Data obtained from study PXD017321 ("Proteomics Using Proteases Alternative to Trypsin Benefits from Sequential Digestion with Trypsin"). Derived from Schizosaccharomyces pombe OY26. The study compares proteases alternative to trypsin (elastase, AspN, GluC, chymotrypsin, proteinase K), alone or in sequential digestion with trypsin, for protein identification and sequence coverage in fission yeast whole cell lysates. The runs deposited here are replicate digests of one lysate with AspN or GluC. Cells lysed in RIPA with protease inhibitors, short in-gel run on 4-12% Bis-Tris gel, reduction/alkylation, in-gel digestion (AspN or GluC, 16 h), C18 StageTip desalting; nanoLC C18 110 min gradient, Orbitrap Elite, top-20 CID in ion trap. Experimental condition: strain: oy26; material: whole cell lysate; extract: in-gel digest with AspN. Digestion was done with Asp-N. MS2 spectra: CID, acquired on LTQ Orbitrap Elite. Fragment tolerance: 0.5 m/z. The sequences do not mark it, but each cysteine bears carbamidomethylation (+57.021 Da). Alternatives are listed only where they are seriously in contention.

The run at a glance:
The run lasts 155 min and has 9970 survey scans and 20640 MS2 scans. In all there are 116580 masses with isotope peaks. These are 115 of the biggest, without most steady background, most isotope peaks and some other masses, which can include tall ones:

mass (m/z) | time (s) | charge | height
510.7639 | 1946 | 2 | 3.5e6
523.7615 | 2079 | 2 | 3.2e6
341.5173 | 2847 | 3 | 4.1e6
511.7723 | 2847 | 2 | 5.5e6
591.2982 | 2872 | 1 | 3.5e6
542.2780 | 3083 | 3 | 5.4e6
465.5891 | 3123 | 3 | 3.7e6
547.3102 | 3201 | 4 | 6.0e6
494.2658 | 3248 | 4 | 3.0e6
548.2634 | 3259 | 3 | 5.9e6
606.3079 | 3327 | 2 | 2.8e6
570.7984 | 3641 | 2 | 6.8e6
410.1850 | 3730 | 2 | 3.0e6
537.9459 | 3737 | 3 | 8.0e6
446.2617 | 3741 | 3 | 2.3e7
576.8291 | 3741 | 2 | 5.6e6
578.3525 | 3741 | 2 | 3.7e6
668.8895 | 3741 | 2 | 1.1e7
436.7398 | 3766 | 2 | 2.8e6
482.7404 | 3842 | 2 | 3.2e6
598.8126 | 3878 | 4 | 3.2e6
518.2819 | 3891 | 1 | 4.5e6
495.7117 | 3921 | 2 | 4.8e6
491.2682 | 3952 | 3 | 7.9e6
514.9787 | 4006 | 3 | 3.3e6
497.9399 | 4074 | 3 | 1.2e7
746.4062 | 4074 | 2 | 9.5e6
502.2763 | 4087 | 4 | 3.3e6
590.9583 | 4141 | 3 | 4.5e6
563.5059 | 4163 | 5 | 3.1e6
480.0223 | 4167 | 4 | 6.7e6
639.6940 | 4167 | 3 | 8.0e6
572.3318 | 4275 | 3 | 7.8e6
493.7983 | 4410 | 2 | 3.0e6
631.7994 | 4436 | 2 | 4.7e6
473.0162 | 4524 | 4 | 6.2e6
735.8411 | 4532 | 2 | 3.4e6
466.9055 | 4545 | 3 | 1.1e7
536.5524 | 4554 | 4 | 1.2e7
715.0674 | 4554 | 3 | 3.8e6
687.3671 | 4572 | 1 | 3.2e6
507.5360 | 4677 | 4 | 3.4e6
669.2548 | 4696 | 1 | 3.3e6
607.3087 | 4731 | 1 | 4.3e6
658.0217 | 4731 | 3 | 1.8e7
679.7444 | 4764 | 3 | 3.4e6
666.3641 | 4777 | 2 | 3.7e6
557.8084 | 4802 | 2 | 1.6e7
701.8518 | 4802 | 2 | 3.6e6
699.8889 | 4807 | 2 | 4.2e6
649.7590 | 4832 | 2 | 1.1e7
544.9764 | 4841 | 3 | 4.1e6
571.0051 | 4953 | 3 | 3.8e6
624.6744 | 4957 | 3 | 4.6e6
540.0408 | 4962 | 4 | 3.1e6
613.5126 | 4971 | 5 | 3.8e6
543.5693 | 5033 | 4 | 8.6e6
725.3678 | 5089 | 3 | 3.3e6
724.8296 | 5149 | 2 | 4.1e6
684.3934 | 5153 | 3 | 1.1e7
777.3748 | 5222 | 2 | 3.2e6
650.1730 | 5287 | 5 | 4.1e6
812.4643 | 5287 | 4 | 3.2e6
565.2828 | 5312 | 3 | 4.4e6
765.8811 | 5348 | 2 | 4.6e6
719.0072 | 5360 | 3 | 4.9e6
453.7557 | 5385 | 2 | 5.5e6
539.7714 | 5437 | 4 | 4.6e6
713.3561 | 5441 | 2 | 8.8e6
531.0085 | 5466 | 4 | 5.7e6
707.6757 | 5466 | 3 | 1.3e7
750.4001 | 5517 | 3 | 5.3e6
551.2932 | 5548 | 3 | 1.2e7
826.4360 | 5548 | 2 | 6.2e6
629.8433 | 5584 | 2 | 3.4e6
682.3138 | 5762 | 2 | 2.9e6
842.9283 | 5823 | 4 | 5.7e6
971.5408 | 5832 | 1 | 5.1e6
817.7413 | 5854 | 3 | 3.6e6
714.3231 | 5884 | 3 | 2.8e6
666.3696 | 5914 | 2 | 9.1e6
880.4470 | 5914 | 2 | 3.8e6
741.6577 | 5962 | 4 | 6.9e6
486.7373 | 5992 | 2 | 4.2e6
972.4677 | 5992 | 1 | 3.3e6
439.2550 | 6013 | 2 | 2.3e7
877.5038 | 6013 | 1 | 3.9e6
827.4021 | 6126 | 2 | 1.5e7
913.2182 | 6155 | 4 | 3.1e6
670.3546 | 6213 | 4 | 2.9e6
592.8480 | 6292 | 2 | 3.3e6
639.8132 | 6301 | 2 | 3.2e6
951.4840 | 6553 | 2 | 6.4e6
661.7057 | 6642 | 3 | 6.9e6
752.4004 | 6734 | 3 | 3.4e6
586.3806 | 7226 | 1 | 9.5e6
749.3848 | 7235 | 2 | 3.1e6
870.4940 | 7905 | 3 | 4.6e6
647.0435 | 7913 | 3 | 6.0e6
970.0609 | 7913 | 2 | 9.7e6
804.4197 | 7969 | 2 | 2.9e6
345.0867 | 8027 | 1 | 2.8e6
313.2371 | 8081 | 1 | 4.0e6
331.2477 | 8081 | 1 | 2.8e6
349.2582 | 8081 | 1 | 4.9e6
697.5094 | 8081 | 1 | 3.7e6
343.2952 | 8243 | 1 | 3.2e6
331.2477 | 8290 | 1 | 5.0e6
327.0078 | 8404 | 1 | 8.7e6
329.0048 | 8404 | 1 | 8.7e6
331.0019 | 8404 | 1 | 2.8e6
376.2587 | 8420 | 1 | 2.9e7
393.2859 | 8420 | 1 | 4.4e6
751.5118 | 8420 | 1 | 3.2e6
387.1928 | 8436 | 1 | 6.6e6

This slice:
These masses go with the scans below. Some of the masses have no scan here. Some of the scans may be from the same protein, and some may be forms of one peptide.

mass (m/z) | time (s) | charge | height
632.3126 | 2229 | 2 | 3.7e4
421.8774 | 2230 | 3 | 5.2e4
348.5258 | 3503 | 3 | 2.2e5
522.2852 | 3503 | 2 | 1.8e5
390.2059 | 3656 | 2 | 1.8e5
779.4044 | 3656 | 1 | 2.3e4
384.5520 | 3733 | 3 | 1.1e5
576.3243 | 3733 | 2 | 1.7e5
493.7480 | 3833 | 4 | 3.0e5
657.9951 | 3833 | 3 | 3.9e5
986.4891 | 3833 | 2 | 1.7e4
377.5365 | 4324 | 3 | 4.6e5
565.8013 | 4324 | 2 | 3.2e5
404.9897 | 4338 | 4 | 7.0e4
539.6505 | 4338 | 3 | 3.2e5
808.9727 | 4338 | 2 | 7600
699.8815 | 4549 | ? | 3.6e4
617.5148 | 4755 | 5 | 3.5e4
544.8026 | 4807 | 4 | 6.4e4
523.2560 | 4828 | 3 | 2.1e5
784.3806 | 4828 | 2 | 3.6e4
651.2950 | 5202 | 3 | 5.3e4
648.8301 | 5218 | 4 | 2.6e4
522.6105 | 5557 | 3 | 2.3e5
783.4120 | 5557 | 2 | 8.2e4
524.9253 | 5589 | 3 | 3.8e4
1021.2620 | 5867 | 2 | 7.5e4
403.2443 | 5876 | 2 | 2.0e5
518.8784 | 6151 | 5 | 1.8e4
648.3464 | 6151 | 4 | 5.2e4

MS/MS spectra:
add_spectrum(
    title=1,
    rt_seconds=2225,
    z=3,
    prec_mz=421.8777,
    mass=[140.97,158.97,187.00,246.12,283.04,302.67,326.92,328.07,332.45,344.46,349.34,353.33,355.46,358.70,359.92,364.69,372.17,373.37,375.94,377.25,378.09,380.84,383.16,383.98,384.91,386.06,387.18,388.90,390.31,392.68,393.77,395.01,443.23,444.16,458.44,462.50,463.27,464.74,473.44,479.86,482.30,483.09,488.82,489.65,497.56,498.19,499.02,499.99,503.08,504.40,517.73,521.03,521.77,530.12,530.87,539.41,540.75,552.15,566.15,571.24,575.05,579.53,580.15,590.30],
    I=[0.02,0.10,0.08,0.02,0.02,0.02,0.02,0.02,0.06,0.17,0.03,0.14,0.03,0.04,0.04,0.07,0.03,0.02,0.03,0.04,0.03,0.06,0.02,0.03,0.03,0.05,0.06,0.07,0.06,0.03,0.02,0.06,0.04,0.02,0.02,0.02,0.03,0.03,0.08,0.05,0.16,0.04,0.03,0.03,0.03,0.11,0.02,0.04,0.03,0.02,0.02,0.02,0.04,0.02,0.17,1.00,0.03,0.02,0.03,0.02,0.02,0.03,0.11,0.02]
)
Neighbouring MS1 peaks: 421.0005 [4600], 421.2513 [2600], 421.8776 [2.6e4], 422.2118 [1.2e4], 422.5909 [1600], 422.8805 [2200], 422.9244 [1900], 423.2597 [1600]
Fragment assignments: 158.97 -> a2+; 187.00 -> b2+; 344.46 -> y6-H2O++; 353.33 -> y6++; 482.30 -> y8++; 539.41 -> y9++
Candidates, best first:
1. DANEETIRSKT (0.99)
Protein: Putative aryl-alcohol dehydrogenase C977.14c (SPAC977.14c, Q9P7U2) (or a close relative)

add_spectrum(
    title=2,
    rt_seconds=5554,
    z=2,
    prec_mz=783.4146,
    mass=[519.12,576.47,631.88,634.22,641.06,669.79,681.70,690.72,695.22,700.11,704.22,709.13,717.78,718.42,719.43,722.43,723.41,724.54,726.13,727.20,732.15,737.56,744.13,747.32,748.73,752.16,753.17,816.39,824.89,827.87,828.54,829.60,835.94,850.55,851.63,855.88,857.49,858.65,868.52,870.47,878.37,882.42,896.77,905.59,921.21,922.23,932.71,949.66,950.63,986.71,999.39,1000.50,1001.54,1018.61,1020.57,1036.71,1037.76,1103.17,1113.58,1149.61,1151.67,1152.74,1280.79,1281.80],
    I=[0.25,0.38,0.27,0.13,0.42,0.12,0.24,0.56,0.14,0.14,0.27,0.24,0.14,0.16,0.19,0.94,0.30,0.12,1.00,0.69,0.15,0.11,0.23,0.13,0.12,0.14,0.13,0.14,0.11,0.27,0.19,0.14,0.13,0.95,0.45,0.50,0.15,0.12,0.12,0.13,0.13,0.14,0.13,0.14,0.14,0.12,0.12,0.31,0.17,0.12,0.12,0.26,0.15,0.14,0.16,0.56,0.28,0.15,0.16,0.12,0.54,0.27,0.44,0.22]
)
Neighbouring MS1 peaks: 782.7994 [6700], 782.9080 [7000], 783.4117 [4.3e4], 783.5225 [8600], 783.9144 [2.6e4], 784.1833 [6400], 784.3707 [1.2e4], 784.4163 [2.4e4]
Fragment assignments: 576.47 -> y10++; 641.06 -> y11++; 690.72 -> y12++; 722.43 -> y6+; 723.41 -> y6+ isotope; 726.13 -> y13++; 850.55 -> y7+; 851.63 -> y7+ isotope; 949.66 -> y8+; 950.63 -> y8+ isotope; 1000.50 -> b9+; 1001.54 -> b9+ isotope; 1018.61 -> y9-H2O+; 1036.71 -> y9+; 1037.76 -> y9+ isotope; 1113.58 -> b10+; 1151.67 -> y10+; 1152.74 -> y10+ isotope; 1280.79 -> y11+; 1281.80 -> y11+ isotope
Candidates, best first:
1. DAVEDSVKRLGTYI (0.99)
Protein: Putative aryl-alcohol dehydrogenase C977.14c (SPAC977.14c, Q9P7U2)

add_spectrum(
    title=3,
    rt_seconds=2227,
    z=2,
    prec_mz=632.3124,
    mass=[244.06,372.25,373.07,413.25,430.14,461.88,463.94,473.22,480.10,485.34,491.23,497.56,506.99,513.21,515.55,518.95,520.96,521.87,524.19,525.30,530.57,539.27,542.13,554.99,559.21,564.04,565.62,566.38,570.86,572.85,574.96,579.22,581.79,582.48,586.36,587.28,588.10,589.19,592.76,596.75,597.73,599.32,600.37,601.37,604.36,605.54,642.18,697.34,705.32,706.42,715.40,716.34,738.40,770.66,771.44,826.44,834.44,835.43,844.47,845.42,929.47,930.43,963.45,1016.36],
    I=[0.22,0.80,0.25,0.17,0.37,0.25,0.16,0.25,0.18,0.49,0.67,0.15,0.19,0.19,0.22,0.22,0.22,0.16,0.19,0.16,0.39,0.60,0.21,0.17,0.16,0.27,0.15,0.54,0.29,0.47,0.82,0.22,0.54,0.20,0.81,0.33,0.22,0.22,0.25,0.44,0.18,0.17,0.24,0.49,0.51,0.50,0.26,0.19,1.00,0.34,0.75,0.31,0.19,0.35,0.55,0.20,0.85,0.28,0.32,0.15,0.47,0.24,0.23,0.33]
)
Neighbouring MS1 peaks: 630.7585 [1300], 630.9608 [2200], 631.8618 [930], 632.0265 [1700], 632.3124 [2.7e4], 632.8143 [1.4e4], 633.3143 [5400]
Fragment assignments: 430.14 -> b4+; 473.22 -> y4-H2O+ or y8-H2O++; 491.23 -> y4+; 539.27 -> y9++; 542.13 -> b5-NH3+; 559.21 -> b5+; 574.96 -> y10++; 604.36 -> y5+; 642.18 -> b6-H2O+; 705.32 -> y6+; 706.42 -> y6+ isotope; 834.44 -> y7+; 835.43 -> y7+ isotope; 929.47 -> b8+; 930.43 -> b8+ isotope; 963.45 -> y8+; 1016.36 -> b9+
Candidates, best first:
1. DANEETIRSKT (0.99)
Protein: Putative aryl-alcohol dehydrogenase C977.14c (SPAC977.14c, Q9P7U2) (or a close relative)

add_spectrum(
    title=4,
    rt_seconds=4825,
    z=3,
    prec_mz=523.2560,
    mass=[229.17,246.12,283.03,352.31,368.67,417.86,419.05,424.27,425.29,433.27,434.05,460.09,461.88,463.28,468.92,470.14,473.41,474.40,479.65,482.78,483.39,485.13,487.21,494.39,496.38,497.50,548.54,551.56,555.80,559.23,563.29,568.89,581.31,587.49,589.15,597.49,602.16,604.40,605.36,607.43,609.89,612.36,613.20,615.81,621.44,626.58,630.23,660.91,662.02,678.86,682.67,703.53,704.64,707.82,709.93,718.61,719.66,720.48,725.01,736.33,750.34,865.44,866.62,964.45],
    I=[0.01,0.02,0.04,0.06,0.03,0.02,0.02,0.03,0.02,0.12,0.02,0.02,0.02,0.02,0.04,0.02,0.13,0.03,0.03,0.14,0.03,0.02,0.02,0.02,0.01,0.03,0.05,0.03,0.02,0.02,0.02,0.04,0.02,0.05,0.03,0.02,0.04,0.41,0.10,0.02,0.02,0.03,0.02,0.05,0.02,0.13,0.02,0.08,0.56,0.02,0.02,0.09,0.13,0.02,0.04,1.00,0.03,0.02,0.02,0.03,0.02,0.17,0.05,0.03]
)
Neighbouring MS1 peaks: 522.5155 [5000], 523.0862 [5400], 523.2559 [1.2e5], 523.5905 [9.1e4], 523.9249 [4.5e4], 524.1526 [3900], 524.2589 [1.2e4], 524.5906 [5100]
Fragment assignments: 352.31 -> y6++; 368.67 -> b7++; 433.27 -> b8++; 473.41 -> y4+; 474.40 -> y4+ isotope; 482.78 -> b9++; 548.54 -> b10++; 604.40 -> y5+; 605.36 -> y5+ isotope; 626.58 -> b11++; 662.02 -> b12++; 703.53 -> y6+; 718.61 -> b13++; 736.33 -> b7+; 865.44 -> b8+; 866.62 -> b8+ isotope; 964.45 -> b9+
Candidates, best first:
1. DPHVSAEEVMRALN (0.99)
Protein: Putative aryl-alcohol dehydrogenase C977.14c (SPAC977.14c, Q9P7U2) (or a close relative)

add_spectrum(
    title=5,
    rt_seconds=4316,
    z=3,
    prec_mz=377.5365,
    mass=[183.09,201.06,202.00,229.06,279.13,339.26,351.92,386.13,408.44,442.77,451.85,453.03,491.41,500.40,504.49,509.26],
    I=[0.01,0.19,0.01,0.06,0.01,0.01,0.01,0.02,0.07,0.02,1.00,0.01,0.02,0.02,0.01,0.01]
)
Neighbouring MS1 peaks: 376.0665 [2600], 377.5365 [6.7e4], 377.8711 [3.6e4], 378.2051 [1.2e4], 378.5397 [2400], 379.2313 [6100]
Fragment assignments: 201.06 -> a2+; 229.06 -> b2+; 408.44 -> y7++; 451.85 -> y8++; 491.41 -> b9-H2O++
Candidates, best first:
1. DLSSRGVHFL (0.90)
Protein: Putative aryl-alcohol dehydrogenase C977.14c (SPAC977.14c, Q9P7U2)

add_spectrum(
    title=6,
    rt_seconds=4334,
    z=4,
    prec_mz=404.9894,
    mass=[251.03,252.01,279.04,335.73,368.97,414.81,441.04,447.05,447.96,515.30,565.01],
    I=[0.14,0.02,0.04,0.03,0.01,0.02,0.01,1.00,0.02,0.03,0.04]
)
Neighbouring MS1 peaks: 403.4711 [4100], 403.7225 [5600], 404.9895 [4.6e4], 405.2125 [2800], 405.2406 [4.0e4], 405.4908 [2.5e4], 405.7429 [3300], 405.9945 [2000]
Fragment assignments: 251.03 -> a2+; 279.04 -> b2+; 447.05 -> y12+++; 515.30 -> y9++; 565.01 -> y10++
Candidates, best first:
1. DYPIVGISKVERLK (0.90)
Protein: Putative aryl-alcohol dehydrogenase C977.14c (SPAC977.14c, Q9P7U2)

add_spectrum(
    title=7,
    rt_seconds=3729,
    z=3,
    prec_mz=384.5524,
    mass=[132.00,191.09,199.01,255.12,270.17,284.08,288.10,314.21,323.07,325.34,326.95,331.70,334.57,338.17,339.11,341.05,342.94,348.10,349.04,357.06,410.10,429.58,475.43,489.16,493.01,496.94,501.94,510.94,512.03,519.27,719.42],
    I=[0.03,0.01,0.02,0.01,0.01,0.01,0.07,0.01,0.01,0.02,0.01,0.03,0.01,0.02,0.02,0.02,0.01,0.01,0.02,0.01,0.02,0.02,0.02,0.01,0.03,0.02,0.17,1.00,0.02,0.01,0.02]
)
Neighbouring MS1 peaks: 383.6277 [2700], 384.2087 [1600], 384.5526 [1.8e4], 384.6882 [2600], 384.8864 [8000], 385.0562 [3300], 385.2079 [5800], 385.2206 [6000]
Fragment assignments: 132.00 -> y1+; 475.43 -> y8++; 501.94 -> b9-H2O++; 510.94 -> b9++
Candidates, best first:
1. DSVKRLGTYI (0.90)
Protein: Putative aryl-alcohol dehydrogenase C977.14c (SPAC977.14c, Q9P7U2) (or a close relative)

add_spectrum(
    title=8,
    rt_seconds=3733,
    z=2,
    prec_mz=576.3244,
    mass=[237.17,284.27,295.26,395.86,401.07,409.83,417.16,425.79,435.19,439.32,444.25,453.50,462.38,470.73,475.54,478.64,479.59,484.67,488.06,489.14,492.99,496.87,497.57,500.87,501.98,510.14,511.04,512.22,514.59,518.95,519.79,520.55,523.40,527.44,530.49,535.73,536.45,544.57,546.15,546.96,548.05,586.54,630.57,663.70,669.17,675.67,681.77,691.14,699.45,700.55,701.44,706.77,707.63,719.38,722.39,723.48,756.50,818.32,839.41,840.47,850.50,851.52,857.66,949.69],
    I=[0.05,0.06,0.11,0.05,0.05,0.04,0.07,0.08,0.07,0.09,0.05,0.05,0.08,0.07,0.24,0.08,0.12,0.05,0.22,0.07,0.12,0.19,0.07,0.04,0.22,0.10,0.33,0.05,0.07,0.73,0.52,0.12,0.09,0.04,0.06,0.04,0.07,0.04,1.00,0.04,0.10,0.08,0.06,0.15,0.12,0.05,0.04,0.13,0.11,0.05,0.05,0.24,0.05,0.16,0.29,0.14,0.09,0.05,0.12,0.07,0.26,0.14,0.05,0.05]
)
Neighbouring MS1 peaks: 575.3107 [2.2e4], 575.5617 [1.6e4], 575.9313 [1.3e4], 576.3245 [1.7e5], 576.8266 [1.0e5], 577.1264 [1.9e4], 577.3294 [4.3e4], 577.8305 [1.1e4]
Against scan 2, the neutral mass is about 414.18 Da lighter. Recurring here: scan 2's y6+, y7+ and y8+. Moved by the same mass, divided by the ion's charge: scan 2's b9+ to 586.54 (b5+ here), b10+ to 699.45 (b6+ here), y13++ to 518.95 (y9++ here).
Fragment assignments: 284.27 -> b3-H2O+; 295.26 -> y2+; 425.79 -> y7++; 435.19 -> y4-H2O+; 475.54 -> y8++; 511.04 -> b9++; 518.95 -> y9++; 586.54 -> b5+; 699.45 -> b6+; 700.55 -> b6+ isotope; 722.39 -> y6+; 723.48 -> y6+ isotope; 756.50 -> b7+; 839.41 -> b8-H2O+; 850.50 -> y7+; 851.52 -> y7+ isotope; 857.66 -> b8+; 949.69 -> y8+
Candidates, best first:
1. DSVKRLGTYI (0.99)
Protein: Putative aryl-alcohol dehydrogenase C977.14c (SPAC977.14c, Q9P7U2) (or a close relative)

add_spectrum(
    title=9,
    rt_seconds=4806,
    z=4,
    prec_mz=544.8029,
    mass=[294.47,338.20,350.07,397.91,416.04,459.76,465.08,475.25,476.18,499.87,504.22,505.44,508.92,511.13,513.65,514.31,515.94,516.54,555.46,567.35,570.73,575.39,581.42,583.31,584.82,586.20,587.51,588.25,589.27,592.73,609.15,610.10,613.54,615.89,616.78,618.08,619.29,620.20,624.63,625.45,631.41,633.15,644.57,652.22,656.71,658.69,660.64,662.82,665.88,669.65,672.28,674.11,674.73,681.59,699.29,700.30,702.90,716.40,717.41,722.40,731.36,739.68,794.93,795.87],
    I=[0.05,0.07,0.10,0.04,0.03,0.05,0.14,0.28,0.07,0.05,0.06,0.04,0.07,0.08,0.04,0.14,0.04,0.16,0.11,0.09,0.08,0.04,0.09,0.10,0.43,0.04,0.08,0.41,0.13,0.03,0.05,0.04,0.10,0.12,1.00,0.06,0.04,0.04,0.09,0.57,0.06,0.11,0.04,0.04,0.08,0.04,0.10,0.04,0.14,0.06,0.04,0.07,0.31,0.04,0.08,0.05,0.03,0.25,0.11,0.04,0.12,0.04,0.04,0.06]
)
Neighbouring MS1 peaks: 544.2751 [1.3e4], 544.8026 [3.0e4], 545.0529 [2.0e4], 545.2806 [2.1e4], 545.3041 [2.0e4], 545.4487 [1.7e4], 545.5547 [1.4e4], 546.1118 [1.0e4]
Fragment assignments: 338.20 -> y2+; 475.25 -> y3+; 476.18 -> y3+ isotope; 567.35 -> b10++; 583.31 -> y14+++; 586.20 -> b5+; 588.25 -> y4+; 589.27 -> y4+ isotope; 615.89 -> b11-H2O++; 660.64 -> y10++; 674.73 -> b12++; 699.29 -> b6+ or y5-NH3+; 716.40 -> y5+; 717.41 -> y5+ isotope
Candidates, best first:
1. DSVKRLGTYIDVLQIHRY (0.99)
Protein: Putative aryl-alcohol dehydrogenase C977.14c (SPAC977.14c, Q9P7U2) (or a close relative)

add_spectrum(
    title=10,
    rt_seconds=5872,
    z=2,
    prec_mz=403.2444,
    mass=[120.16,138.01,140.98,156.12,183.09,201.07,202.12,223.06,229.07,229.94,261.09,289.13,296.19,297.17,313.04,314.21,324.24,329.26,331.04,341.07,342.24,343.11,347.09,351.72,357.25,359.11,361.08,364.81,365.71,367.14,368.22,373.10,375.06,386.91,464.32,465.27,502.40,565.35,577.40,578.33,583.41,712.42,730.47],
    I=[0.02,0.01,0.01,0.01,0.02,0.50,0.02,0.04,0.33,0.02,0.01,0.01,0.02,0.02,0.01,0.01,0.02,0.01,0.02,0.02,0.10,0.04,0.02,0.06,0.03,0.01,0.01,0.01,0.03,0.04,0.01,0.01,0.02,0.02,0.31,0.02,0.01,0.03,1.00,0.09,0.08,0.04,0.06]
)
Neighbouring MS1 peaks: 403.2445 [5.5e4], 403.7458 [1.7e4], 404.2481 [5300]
Fragment assignments: 201.07 -> a2+; 223.06 -> y2+; 229.07 -> b2+; 342.24 -> b3+; 365.71 -> b6++; 464.32 -> y4+; 465.27 -> y4+ isotope; 565.35 -> b5-H2O+; 577.40 -> y5+; 578.33 -> y5+ isotope; 583.41 -> b5+; 712.42 -> b6-H2O+; 730.47 -> b6+
Candidates, best first:
1. DLIKIFG (0.99)
Protein: Putative aryl-alcohol dehydrogenase C977.14c (SPAC977.14c, Q9P7U2)

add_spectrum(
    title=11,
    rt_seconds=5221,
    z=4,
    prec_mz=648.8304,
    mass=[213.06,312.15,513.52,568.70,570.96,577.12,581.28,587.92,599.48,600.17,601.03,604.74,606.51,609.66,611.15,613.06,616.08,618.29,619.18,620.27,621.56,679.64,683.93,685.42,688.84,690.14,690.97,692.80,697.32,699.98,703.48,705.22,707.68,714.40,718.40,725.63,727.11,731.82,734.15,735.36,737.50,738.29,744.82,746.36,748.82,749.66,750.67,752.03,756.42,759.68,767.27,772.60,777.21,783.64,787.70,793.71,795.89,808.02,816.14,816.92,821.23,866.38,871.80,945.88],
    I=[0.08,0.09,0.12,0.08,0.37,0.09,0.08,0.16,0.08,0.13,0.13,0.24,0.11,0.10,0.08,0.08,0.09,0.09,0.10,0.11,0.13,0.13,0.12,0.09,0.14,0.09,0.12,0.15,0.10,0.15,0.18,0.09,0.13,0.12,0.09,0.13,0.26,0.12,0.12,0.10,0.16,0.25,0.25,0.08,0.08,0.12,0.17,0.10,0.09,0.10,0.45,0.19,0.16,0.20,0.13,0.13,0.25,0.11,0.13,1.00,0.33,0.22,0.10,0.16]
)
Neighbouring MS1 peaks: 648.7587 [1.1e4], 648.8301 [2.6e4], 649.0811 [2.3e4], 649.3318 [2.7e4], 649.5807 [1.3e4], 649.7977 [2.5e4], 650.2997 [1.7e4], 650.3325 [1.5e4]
Fragment assignments: 513.52 -> b8++; 570.96 -> b9++; 685.42 -> y6-H2O+; 703.48 -> y6+; 727.11 -> y13++; 737.50 -> b12++; 816.92 -> b14++; 821.23 -> b21+++
Candidates, best first:
1. DVLQIHRYDPHVSAEEVMRALN (0.99)
Protein: Putative aryl-alcohol dehydrogenase C977.14c (SPAC977.14c, Q9P7U2) (or a close relative)

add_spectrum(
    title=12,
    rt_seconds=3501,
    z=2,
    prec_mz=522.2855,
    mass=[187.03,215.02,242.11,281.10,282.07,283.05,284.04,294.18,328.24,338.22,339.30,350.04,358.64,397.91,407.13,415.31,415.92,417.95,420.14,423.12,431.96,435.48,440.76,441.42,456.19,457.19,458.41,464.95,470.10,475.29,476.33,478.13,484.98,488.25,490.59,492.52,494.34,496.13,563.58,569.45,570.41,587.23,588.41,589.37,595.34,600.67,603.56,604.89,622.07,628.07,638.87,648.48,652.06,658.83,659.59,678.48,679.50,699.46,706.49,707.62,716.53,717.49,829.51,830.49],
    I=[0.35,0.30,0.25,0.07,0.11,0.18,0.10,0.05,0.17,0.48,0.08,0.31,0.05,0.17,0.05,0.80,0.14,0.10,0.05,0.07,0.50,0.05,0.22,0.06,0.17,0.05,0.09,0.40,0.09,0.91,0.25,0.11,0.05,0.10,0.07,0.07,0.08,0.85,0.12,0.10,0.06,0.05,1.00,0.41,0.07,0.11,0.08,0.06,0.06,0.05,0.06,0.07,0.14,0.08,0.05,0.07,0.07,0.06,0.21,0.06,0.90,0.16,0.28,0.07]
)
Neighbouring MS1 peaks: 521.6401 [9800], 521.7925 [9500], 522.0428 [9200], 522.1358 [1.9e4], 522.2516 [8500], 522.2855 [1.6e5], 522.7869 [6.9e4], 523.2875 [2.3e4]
Against scan 9, this peptide measures about 1132.63 Da lighter. Shared peaks include that scan's y2+, y3+, y4+ and y5+.
Fragment assignments: 187.03 -> a2+; 215.02 -> b2+; 328.24 -> b3+; 338.22 -> y2+; 415.31 -> y6++; 431.96 -> b7++; 456.19 -> b4+; 464.95 -> y7++; 475.29 -> y3+; 476.33 -> y3+ isotope; 569.45 -> b5+; 588.41 -> y4+; 589.37 -> y4+ isotope; 678.48 -> a6+; 699.46 -> y5-NH3+; 706.49 -> b6+; 707.62 -> b6+ isotope; 716.53 -> y5+; 717.49 -> y5+ isotope; 829.51 -> y6+; 830.49 -> y6+ isotope
Candidates, best first:
1. DVLQIHRY (0.99)
Protein: Putative aryl-alcohol dehydrogenase C977.14c (SPAC977.14c, Q9P7U2) (or a close relative)

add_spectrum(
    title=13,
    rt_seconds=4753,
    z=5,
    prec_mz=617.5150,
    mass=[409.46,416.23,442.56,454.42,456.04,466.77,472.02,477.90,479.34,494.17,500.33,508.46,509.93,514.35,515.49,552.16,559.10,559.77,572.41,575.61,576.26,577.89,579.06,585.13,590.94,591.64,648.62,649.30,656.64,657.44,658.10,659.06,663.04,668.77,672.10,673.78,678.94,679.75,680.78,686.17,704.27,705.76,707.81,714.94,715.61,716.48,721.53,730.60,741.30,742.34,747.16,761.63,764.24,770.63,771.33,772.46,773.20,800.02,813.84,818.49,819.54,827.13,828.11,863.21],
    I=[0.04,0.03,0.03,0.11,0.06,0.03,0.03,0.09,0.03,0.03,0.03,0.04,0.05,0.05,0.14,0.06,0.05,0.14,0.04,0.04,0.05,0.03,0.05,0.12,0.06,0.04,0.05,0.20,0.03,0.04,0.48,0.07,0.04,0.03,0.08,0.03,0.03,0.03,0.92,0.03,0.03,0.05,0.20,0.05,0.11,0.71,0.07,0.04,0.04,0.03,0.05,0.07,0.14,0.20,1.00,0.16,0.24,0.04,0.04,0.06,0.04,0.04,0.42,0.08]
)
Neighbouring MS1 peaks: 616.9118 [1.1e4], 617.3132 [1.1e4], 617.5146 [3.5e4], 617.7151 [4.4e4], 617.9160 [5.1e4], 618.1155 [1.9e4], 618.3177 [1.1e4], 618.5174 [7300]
Fragment assignments: 416.23 -> y3+; 515.49 -> y13+++; 658.10 -> b12++ or y17+++; 680.78 -> y11++; 771.33 -> b14++; 863.21 -> b16++
Candidates, best first:
1. DLSSRGVHFLDSPELANQCGLSRKHIF (0.90)
Protein: Putative aryl-alcohol dehydrogenase C977.14c (SPAC977.14c, Q9P7U2)

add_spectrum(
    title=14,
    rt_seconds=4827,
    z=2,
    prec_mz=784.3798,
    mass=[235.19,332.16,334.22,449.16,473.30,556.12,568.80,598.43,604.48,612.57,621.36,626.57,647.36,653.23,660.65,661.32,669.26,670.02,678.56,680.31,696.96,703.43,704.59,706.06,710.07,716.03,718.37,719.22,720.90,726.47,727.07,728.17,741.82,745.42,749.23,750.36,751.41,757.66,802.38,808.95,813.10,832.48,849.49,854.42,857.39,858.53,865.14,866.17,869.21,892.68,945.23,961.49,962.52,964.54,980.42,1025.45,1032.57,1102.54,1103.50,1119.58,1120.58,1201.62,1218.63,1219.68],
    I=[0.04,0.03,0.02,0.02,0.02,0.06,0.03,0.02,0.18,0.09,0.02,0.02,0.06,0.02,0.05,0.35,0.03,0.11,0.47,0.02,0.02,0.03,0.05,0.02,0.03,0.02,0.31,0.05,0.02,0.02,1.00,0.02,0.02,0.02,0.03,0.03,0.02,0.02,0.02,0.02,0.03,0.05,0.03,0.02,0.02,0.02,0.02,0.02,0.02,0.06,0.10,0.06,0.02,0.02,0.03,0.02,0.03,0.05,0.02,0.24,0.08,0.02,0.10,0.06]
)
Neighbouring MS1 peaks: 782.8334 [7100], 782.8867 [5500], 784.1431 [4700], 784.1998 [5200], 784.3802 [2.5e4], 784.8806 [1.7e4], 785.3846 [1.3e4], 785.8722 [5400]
The same neutral mass as scan 4, in a different charge state and at about the same time. Recurring here: scan 4's y4+, y5+ and y6+.
Fragment assignments: 332.16 -> b3-H2O+; 449.16 -> b4+; 473.30 -> y4+; 604.48 -> y5+; 678.56 -> y12++; 703.43 -> y6+; 718.37 -> b7-H2O+ or b13++; 727.07 -> y13++; 832.48 -> y7+; 961.49 -> y8+; 962.52 -> y8+ isotope; 1032.57 -> y9+; 1102.54 -> y10-NH3+; 1103.50 -> y10-NH3+ isotope; 1119.58 -> y10+; 1120.58 -> y10+ isotope; 1201.62 -> y11-NH3+; 1218.63 -> y11+; 1219.68 -> y11+ isotope
Candidates, best first:
1. DPHVSAEEVMRALN (0.99)
Protein: Putative aryl-alcohol dehydrogenase C977.14c (SPAC977.14c, Q9P7U2) (or a close relative)

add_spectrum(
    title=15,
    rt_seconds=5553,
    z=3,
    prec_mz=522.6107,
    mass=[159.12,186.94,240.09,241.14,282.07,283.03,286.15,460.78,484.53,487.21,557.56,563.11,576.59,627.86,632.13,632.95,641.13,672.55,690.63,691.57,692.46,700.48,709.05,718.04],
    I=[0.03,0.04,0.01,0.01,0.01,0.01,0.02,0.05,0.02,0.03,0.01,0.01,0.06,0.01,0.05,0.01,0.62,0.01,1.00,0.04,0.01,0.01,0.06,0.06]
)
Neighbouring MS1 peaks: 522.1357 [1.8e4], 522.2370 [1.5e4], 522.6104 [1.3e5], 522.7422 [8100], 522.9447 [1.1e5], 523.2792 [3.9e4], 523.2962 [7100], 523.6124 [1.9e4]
Same neutral mass as scan 2, at another charge and at about the same time. The peaks in common include that scan's y10++, y11++ and y12++.
Fragment assignments: 159.12 -> a2+; 186.94 -> b2+; 286.15 -> b3+; 460.78 -> y12+++; 576.59 -> y10++; 641.13 -> y11++; 690.63 -> y12++; 709.05 -> b13-H2O++; 718.04 -> b13++
Candidates, best first:
1. DAVEDSVKRLGTYI (0.90)
Protein: Putative aryl-alcohol dehydrogenase C977.14c (SPAC977.14c, Q9P7U2)

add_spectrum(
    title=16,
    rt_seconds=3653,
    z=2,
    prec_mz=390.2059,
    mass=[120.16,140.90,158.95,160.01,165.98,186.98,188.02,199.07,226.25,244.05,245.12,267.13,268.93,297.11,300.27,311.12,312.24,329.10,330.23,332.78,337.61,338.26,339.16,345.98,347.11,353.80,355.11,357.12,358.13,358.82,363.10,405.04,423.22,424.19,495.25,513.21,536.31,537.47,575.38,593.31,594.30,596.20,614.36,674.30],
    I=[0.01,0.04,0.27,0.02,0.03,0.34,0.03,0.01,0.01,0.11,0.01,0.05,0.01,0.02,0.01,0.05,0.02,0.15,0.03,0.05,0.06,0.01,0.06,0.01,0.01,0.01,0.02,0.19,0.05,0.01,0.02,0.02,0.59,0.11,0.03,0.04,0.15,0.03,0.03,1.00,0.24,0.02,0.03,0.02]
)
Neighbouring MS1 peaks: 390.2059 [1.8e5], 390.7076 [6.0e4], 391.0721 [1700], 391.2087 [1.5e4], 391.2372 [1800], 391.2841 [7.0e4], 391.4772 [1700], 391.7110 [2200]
Fragment assignments: 158.95 -> a2+; 165.98 -> y1+; 186.98 -> b2+; 244.05 -> b3+; 267.13 -> y2+; 297.11 -> y5++; 329.10 -> a4+; 332.78 -> y6++; 339.16 -> b4-H2O+; 357.12 -> b4+; 358.13 -> b4+ isotope; 423.22 -> y3+; 424.19 -> y3+ isotope; 495.25 -> b5-H2O+; 513.21 -> b5+; 536.31 -> y4+; 537.47 -> y4+ isotope; 575.38 -> y5-H2O+; 593.31 -> y5+; 594.30 -> y5+ isotope; 596.20 -> b6-H2O+; 614.36 -> b6+
Candidates, best first:
1. DAGIRTF (0.99)
Protein: Putative aryl-alcohol dehydrogenase C977.14c (SPAC977.14c, Q9P7U2) (or a close relative)

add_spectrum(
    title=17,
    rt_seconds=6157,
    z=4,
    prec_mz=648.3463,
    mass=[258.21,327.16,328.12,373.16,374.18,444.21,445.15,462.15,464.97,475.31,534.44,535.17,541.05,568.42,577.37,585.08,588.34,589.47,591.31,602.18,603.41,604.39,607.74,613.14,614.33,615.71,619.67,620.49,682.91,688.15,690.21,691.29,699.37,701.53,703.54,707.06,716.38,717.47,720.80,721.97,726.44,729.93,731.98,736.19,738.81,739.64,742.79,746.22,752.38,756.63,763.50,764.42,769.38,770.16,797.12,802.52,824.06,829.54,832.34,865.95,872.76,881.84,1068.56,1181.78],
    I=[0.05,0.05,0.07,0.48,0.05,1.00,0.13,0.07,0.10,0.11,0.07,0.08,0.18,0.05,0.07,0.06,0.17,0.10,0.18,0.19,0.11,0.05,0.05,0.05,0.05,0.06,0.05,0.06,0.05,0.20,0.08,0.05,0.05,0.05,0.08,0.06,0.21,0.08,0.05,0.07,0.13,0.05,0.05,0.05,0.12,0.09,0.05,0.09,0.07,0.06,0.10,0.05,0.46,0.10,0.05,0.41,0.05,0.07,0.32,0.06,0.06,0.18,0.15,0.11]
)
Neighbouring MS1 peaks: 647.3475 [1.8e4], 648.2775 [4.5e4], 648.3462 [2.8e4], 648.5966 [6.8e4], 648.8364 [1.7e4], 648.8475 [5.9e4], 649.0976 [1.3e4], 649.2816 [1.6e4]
Against scan 9, the neutral mass is about 414.17 Da heavier. Shared peaks include scan 9's y3+ and y4+. Shifted by that mass, divided by the ion's charge: scan 9's b12++ to 881.84 (b16++ here).
Fragment assignments: 258.21 -> a3+; 464.97 -> y7++; 475.31 -> y3+; 588.34 -> y4+; 716.38 -> y5+ or b7+; 726.44 -> y18+++; 769.38 -> y19+++; 802.52 -> y20+++; 829.54 -> y6+; 832.34 -> b15++; 881.84 -> b16++
Candidates, best first:
1. DAVEDSVKRLGTYIDVLQIHRY (0.99)
Protein: Putative aryl-alcohol dehydrogenase C977.14c (SPAC977.14c, Q9P7U2)

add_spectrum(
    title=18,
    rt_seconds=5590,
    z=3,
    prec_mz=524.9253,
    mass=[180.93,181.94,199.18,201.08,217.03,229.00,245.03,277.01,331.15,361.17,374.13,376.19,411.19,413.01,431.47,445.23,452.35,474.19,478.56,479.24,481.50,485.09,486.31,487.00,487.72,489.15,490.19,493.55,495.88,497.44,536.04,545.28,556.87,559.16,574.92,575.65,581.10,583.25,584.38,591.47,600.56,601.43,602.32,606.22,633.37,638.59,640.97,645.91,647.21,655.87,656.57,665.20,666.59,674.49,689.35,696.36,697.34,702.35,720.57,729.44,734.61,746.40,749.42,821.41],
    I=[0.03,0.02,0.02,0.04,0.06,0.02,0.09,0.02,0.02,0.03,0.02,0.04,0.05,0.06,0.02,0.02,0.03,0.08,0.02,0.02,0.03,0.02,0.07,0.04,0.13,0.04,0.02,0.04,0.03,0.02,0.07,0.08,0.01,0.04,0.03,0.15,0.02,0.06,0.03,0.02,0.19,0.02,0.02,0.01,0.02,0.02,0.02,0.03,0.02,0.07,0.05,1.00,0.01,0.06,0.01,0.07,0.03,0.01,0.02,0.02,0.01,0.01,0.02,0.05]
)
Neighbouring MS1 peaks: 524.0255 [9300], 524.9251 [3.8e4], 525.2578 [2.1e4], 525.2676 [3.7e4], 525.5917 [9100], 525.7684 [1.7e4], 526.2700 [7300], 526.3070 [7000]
Fragment assignments: 217.03 -> a2+; 245.03 -> b2+; 452.35 -> y4+; 486.31 -> y8++; 487.72 -> b8-NH3++; 495.88 -> b8++; 583.25 -> y5+; 600.56 -> y10++; 665.20 -> y11++
Candidates, best first:
1. DEEEVFKIMKAAY (0.98)
Protein: Putative aryl-alcohol dehydrogenase C977.14c (SPAC977.14c, Q9P7U2)

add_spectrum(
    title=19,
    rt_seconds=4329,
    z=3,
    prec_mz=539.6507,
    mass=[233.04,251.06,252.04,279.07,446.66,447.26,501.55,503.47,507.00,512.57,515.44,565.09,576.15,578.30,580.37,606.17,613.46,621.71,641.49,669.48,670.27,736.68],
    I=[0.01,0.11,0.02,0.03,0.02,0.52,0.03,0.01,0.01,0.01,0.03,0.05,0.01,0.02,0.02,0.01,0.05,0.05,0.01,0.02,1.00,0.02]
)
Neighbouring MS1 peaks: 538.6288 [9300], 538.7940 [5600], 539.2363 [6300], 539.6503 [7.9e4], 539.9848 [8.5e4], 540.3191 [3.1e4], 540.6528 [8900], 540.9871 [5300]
Same neutral mass as scan 6, at another charge and at about the same time. Recurring here: that scan's b2+, y9++, y10++ and y12+++.
Fragment assignments: 251.06 -> a2+; 279.07 -> b2+; 447.26 -> y12+++; 501.55 -> y13+++; 515.44 -> y9++; 565.09 -> y10++; 621.71 -> y11++; 670.27 -> y12++
Candidates, best first:
1. DYPIVGISKVERLK (0.90)
Protein: Putative aryl-alcohol dehydrogenase C977.14c (SPAC977.14c, Q9P7U2)

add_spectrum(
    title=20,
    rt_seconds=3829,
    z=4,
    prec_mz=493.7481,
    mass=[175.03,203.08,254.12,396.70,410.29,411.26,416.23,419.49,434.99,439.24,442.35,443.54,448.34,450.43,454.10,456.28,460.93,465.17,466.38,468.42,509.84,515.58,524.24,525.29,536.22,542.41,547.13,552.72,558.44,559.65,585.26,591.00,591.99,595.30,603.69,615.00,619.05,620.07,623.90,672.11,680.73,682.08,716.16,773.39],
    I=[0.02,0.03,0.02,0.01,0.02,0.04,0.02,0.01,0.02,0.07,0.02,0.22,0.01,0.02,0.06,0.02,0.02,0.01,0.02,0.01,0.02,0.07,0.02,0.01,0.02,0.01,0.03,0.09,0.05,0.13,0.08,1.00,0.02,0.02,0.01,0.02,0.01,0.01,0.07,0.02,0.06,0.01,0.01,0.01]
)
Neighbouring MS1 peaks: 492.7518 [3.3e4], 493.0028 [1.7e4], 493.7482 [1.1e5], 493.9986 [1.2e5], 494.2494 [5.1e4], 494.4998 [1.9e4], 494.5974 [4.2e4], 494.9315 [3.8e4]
Fragment assignments: 175.03 -> a2+; 203.08 -> b2+; 411.26 -> b4-H2O+; 524.24 -> b5-H2O+; 552.72 -> y14-H2O+++ or y14-NH3+++; 559.65 -> y9++; 591.00 -> y15+++; 595.30 -> b6-H2O+
Candidates, best first:
1. DSPELANQCGLSRKHIF (0.99)
Protein: Putative aryl-alcohol dehydrogenase C977.14c (SPAC977.14c, Q9P7U2) (or a close relative)

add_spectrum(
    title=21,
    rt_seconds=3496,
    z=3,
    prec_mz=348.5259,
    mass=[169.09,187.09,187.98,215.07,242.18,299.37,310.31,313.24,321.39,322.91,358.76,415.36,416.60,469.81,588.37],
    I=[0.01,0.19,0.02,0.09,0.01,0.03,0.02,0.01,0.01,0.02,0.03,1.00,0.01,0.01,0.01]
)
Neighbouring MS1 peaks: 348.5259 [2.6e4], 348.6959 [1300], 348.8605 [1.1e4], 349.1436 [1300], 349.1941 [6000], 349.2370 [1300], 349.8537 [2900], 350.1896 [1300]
Same neutral mass as scan 12, at another charge and at about the same time. Recurring here: scan 12's b2+, y4+ and y6++.
Fragment assignments: 187.09 -> a2+; 215.07 -> b2+; 358.76 -> y5++; 415.36 -> y6++; 588.37 -> y4+
Candidates, best first:
1. DVLQIHRY (0.90)
Protein: Putative aryl-alcohol dehydrogenase C977.14c (SPAC977.14c, Q9P7U2) (or a close relative)

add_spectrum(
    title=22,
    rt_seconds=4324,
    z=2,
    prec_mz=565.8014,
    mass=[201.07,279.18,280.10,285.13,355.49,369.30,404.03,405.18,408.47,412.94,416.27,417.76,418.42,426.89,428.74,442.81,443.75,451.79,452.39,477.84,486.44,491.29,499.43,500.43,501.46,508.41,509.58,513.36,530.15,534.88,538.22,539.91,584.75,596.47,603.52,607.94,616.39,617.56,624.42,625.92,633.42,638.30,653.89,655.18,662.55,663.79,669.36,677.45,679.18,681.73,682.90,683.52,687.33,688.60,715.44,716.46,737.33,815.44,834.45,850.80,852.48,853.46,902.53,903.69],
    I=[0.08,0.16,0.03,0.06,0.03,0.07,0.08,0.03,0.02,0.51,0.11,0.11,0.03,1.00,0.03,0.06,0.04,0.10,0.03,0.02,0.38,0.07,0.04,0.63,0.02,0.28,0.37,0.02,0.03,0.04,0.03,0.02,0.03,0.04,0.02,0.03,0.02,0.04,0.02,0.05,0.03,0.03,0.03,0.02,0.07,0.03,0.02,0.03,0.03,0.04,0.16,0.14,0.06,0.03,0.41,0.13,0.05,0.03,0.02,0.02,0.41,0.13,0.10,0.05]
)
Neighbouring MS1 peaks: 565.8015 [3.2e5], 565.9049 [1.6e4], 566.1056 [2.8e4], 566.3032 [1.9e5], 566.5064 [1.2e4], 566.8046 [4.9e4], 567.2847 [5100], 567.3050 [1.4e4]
Fragment assignments: 201.07 -> a2+; 279.18 -> y2+; 416.27 -> y3+; 417.76 -> b8-H2O++; 426.89 -> b8++; 451.79 -> y8++; 500.43 -> b9++; 508.41 -> y9++; 616.39 -> b6+; 715.44 -> b7+; 716.46 -> b7+ isotope; 815.44 -> y7+; 834.45 -> b8-H2O+; 852.48 -> b8+; 853.46 -> b8+ isotope; 902.53 -> y8+; 903.69 -> y8+ isotope
Candidates, best first:
1. DLSSRGVHFL (0.99)
Protein: Putative aryl-alcohol dehydrogenase C977.14c (SPAC977.14c, Q9P7U2)

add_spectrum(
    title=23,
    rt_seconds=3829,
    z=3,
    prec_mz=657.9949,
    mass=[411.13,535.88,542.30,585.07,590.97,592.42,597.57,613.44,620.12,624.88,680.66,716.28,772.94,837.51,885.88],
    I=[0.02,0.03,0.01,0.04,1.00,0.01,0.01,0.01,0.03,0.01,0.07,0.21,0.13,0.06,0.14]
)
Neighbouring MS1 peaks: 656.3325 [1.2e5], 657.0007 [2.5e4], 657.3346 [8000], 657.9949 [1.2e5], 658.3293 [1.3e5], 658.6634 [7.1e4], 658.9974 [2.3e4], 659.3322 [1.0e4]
Fragment assignments: 590.97 -> y15+++; 680.66 -> y11++; 716.28 -> y12++; 885.88 -> y15++
Candidates, best first:
1. DSPELANQCGLSRKHIF (0.60)
Protein: Putative aryl-alcohol dehydrogenase C977.14c (SPAC977.14c, Q9P7U2) (or a close relative), if the peptide is right

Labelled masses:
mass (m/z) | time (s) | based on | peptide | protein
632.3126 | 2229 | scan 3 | DANEETIRSKT | SPAC977.14c (or a close relative)
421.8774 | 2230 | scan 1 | DANEETIRSKT | SPAC977.14c (or a close relative)
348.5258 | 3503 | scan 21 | DVLQIHRY | SPAC977.14c (or a close relative)
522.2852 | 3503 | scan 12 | DVLQIHRY | SPAC977.14c (or a close relative)
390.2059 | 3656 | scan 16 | DAGIRTF | SPAC977.14c (or a close relative)
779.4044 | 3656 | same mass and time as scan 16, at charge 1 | DAGIRTF | SPAC977.14c (or a close relative)
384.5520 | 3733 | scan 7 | DSVKRLGTYI | SPAC977.14c (or a close relative)
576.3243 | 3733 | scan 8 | DSVKRLGTYI | SPAC977.14c (or a close relative)
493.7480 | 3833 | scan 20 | DSPELANQCGLSRKHIF | SPAC977.14c (or a close relative)
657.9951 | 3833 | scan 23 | DSPELANQCGLSRKHIF (uncertain) | SPAC977.14c (or a close relative), if the peptide is right
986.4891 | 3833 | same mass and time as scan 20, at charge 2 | DSPELANQCGLSRKHIF | SPAC977.14c (or a close relative)
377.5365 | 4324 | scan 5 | DLSSRGVHFL | SPAC977.14c
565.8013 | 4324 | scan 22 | DLSSRGVHFL | SPAC977.14c
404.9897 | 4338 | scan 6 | DYPIVGISKVERLK | SPAC977.14c
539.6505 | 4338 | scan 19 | DYPIVGISKVERLK | SPAC977.14c
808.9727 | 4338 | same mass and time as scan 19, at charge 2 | DYPIVGISKVERLK | SPAC977.14c
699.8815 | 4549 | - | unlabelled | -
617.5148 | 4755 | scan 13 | DLSSRGVHFLDSPELANQCGLSRKHIF | SPAC977.14c
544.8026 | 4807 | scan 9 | DSVKRLGTYIDVLQIHRY | SPAC977.14c (or a close relative)
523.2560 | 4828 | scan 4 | DPHVSAEEVMRALN | SPAC977.14c (or a close relative)
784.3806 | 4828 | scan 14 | DPHVSAEEVMRALN | SPAC977.14c (or a close relative)
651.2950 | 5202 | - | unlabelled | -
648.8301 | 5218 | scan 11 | DVLQIHRYDPHVSAEEVMRALN | SPAC977.14c (or a close relative)
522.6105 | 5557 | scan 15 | DAVEDSVKRLGTYI | SPAC977.14c
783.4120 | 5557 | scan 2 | DAVEDSVKRLGTYI | SPAC977.14c
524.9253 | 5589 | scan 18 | DEEEVFKIMKAAY | SPAC977.14c
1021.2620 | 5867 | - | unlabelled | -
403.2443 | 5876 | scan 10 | DLIKIFG | SPAC977.14c
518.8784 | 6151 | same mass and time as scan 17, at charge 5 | DAVEDSVKRLGTYIDVLQIHRY | SPAC977.14c
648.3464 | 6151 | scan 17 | DAVEDSVKRLGTYIDVLQIHRY | SPAC977.14c

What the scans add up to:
- Scans 1, 2, 3, 4, 5, 6, 7, 8, 9, 10, 11, 12, 13, 14, 15, 16, 17, 18, 19, 20, 21 and 22: 15 peptides of Putative aryl-alcohol dehydrogenase C977.14c (SPAC977.14c, Q9P7U2). These scans cover residues 42-61, 103-172, 253-263 and 307-320 of its 351 residues. 8 of the peptides could also come from a close relative. Scan 23 may belong here too.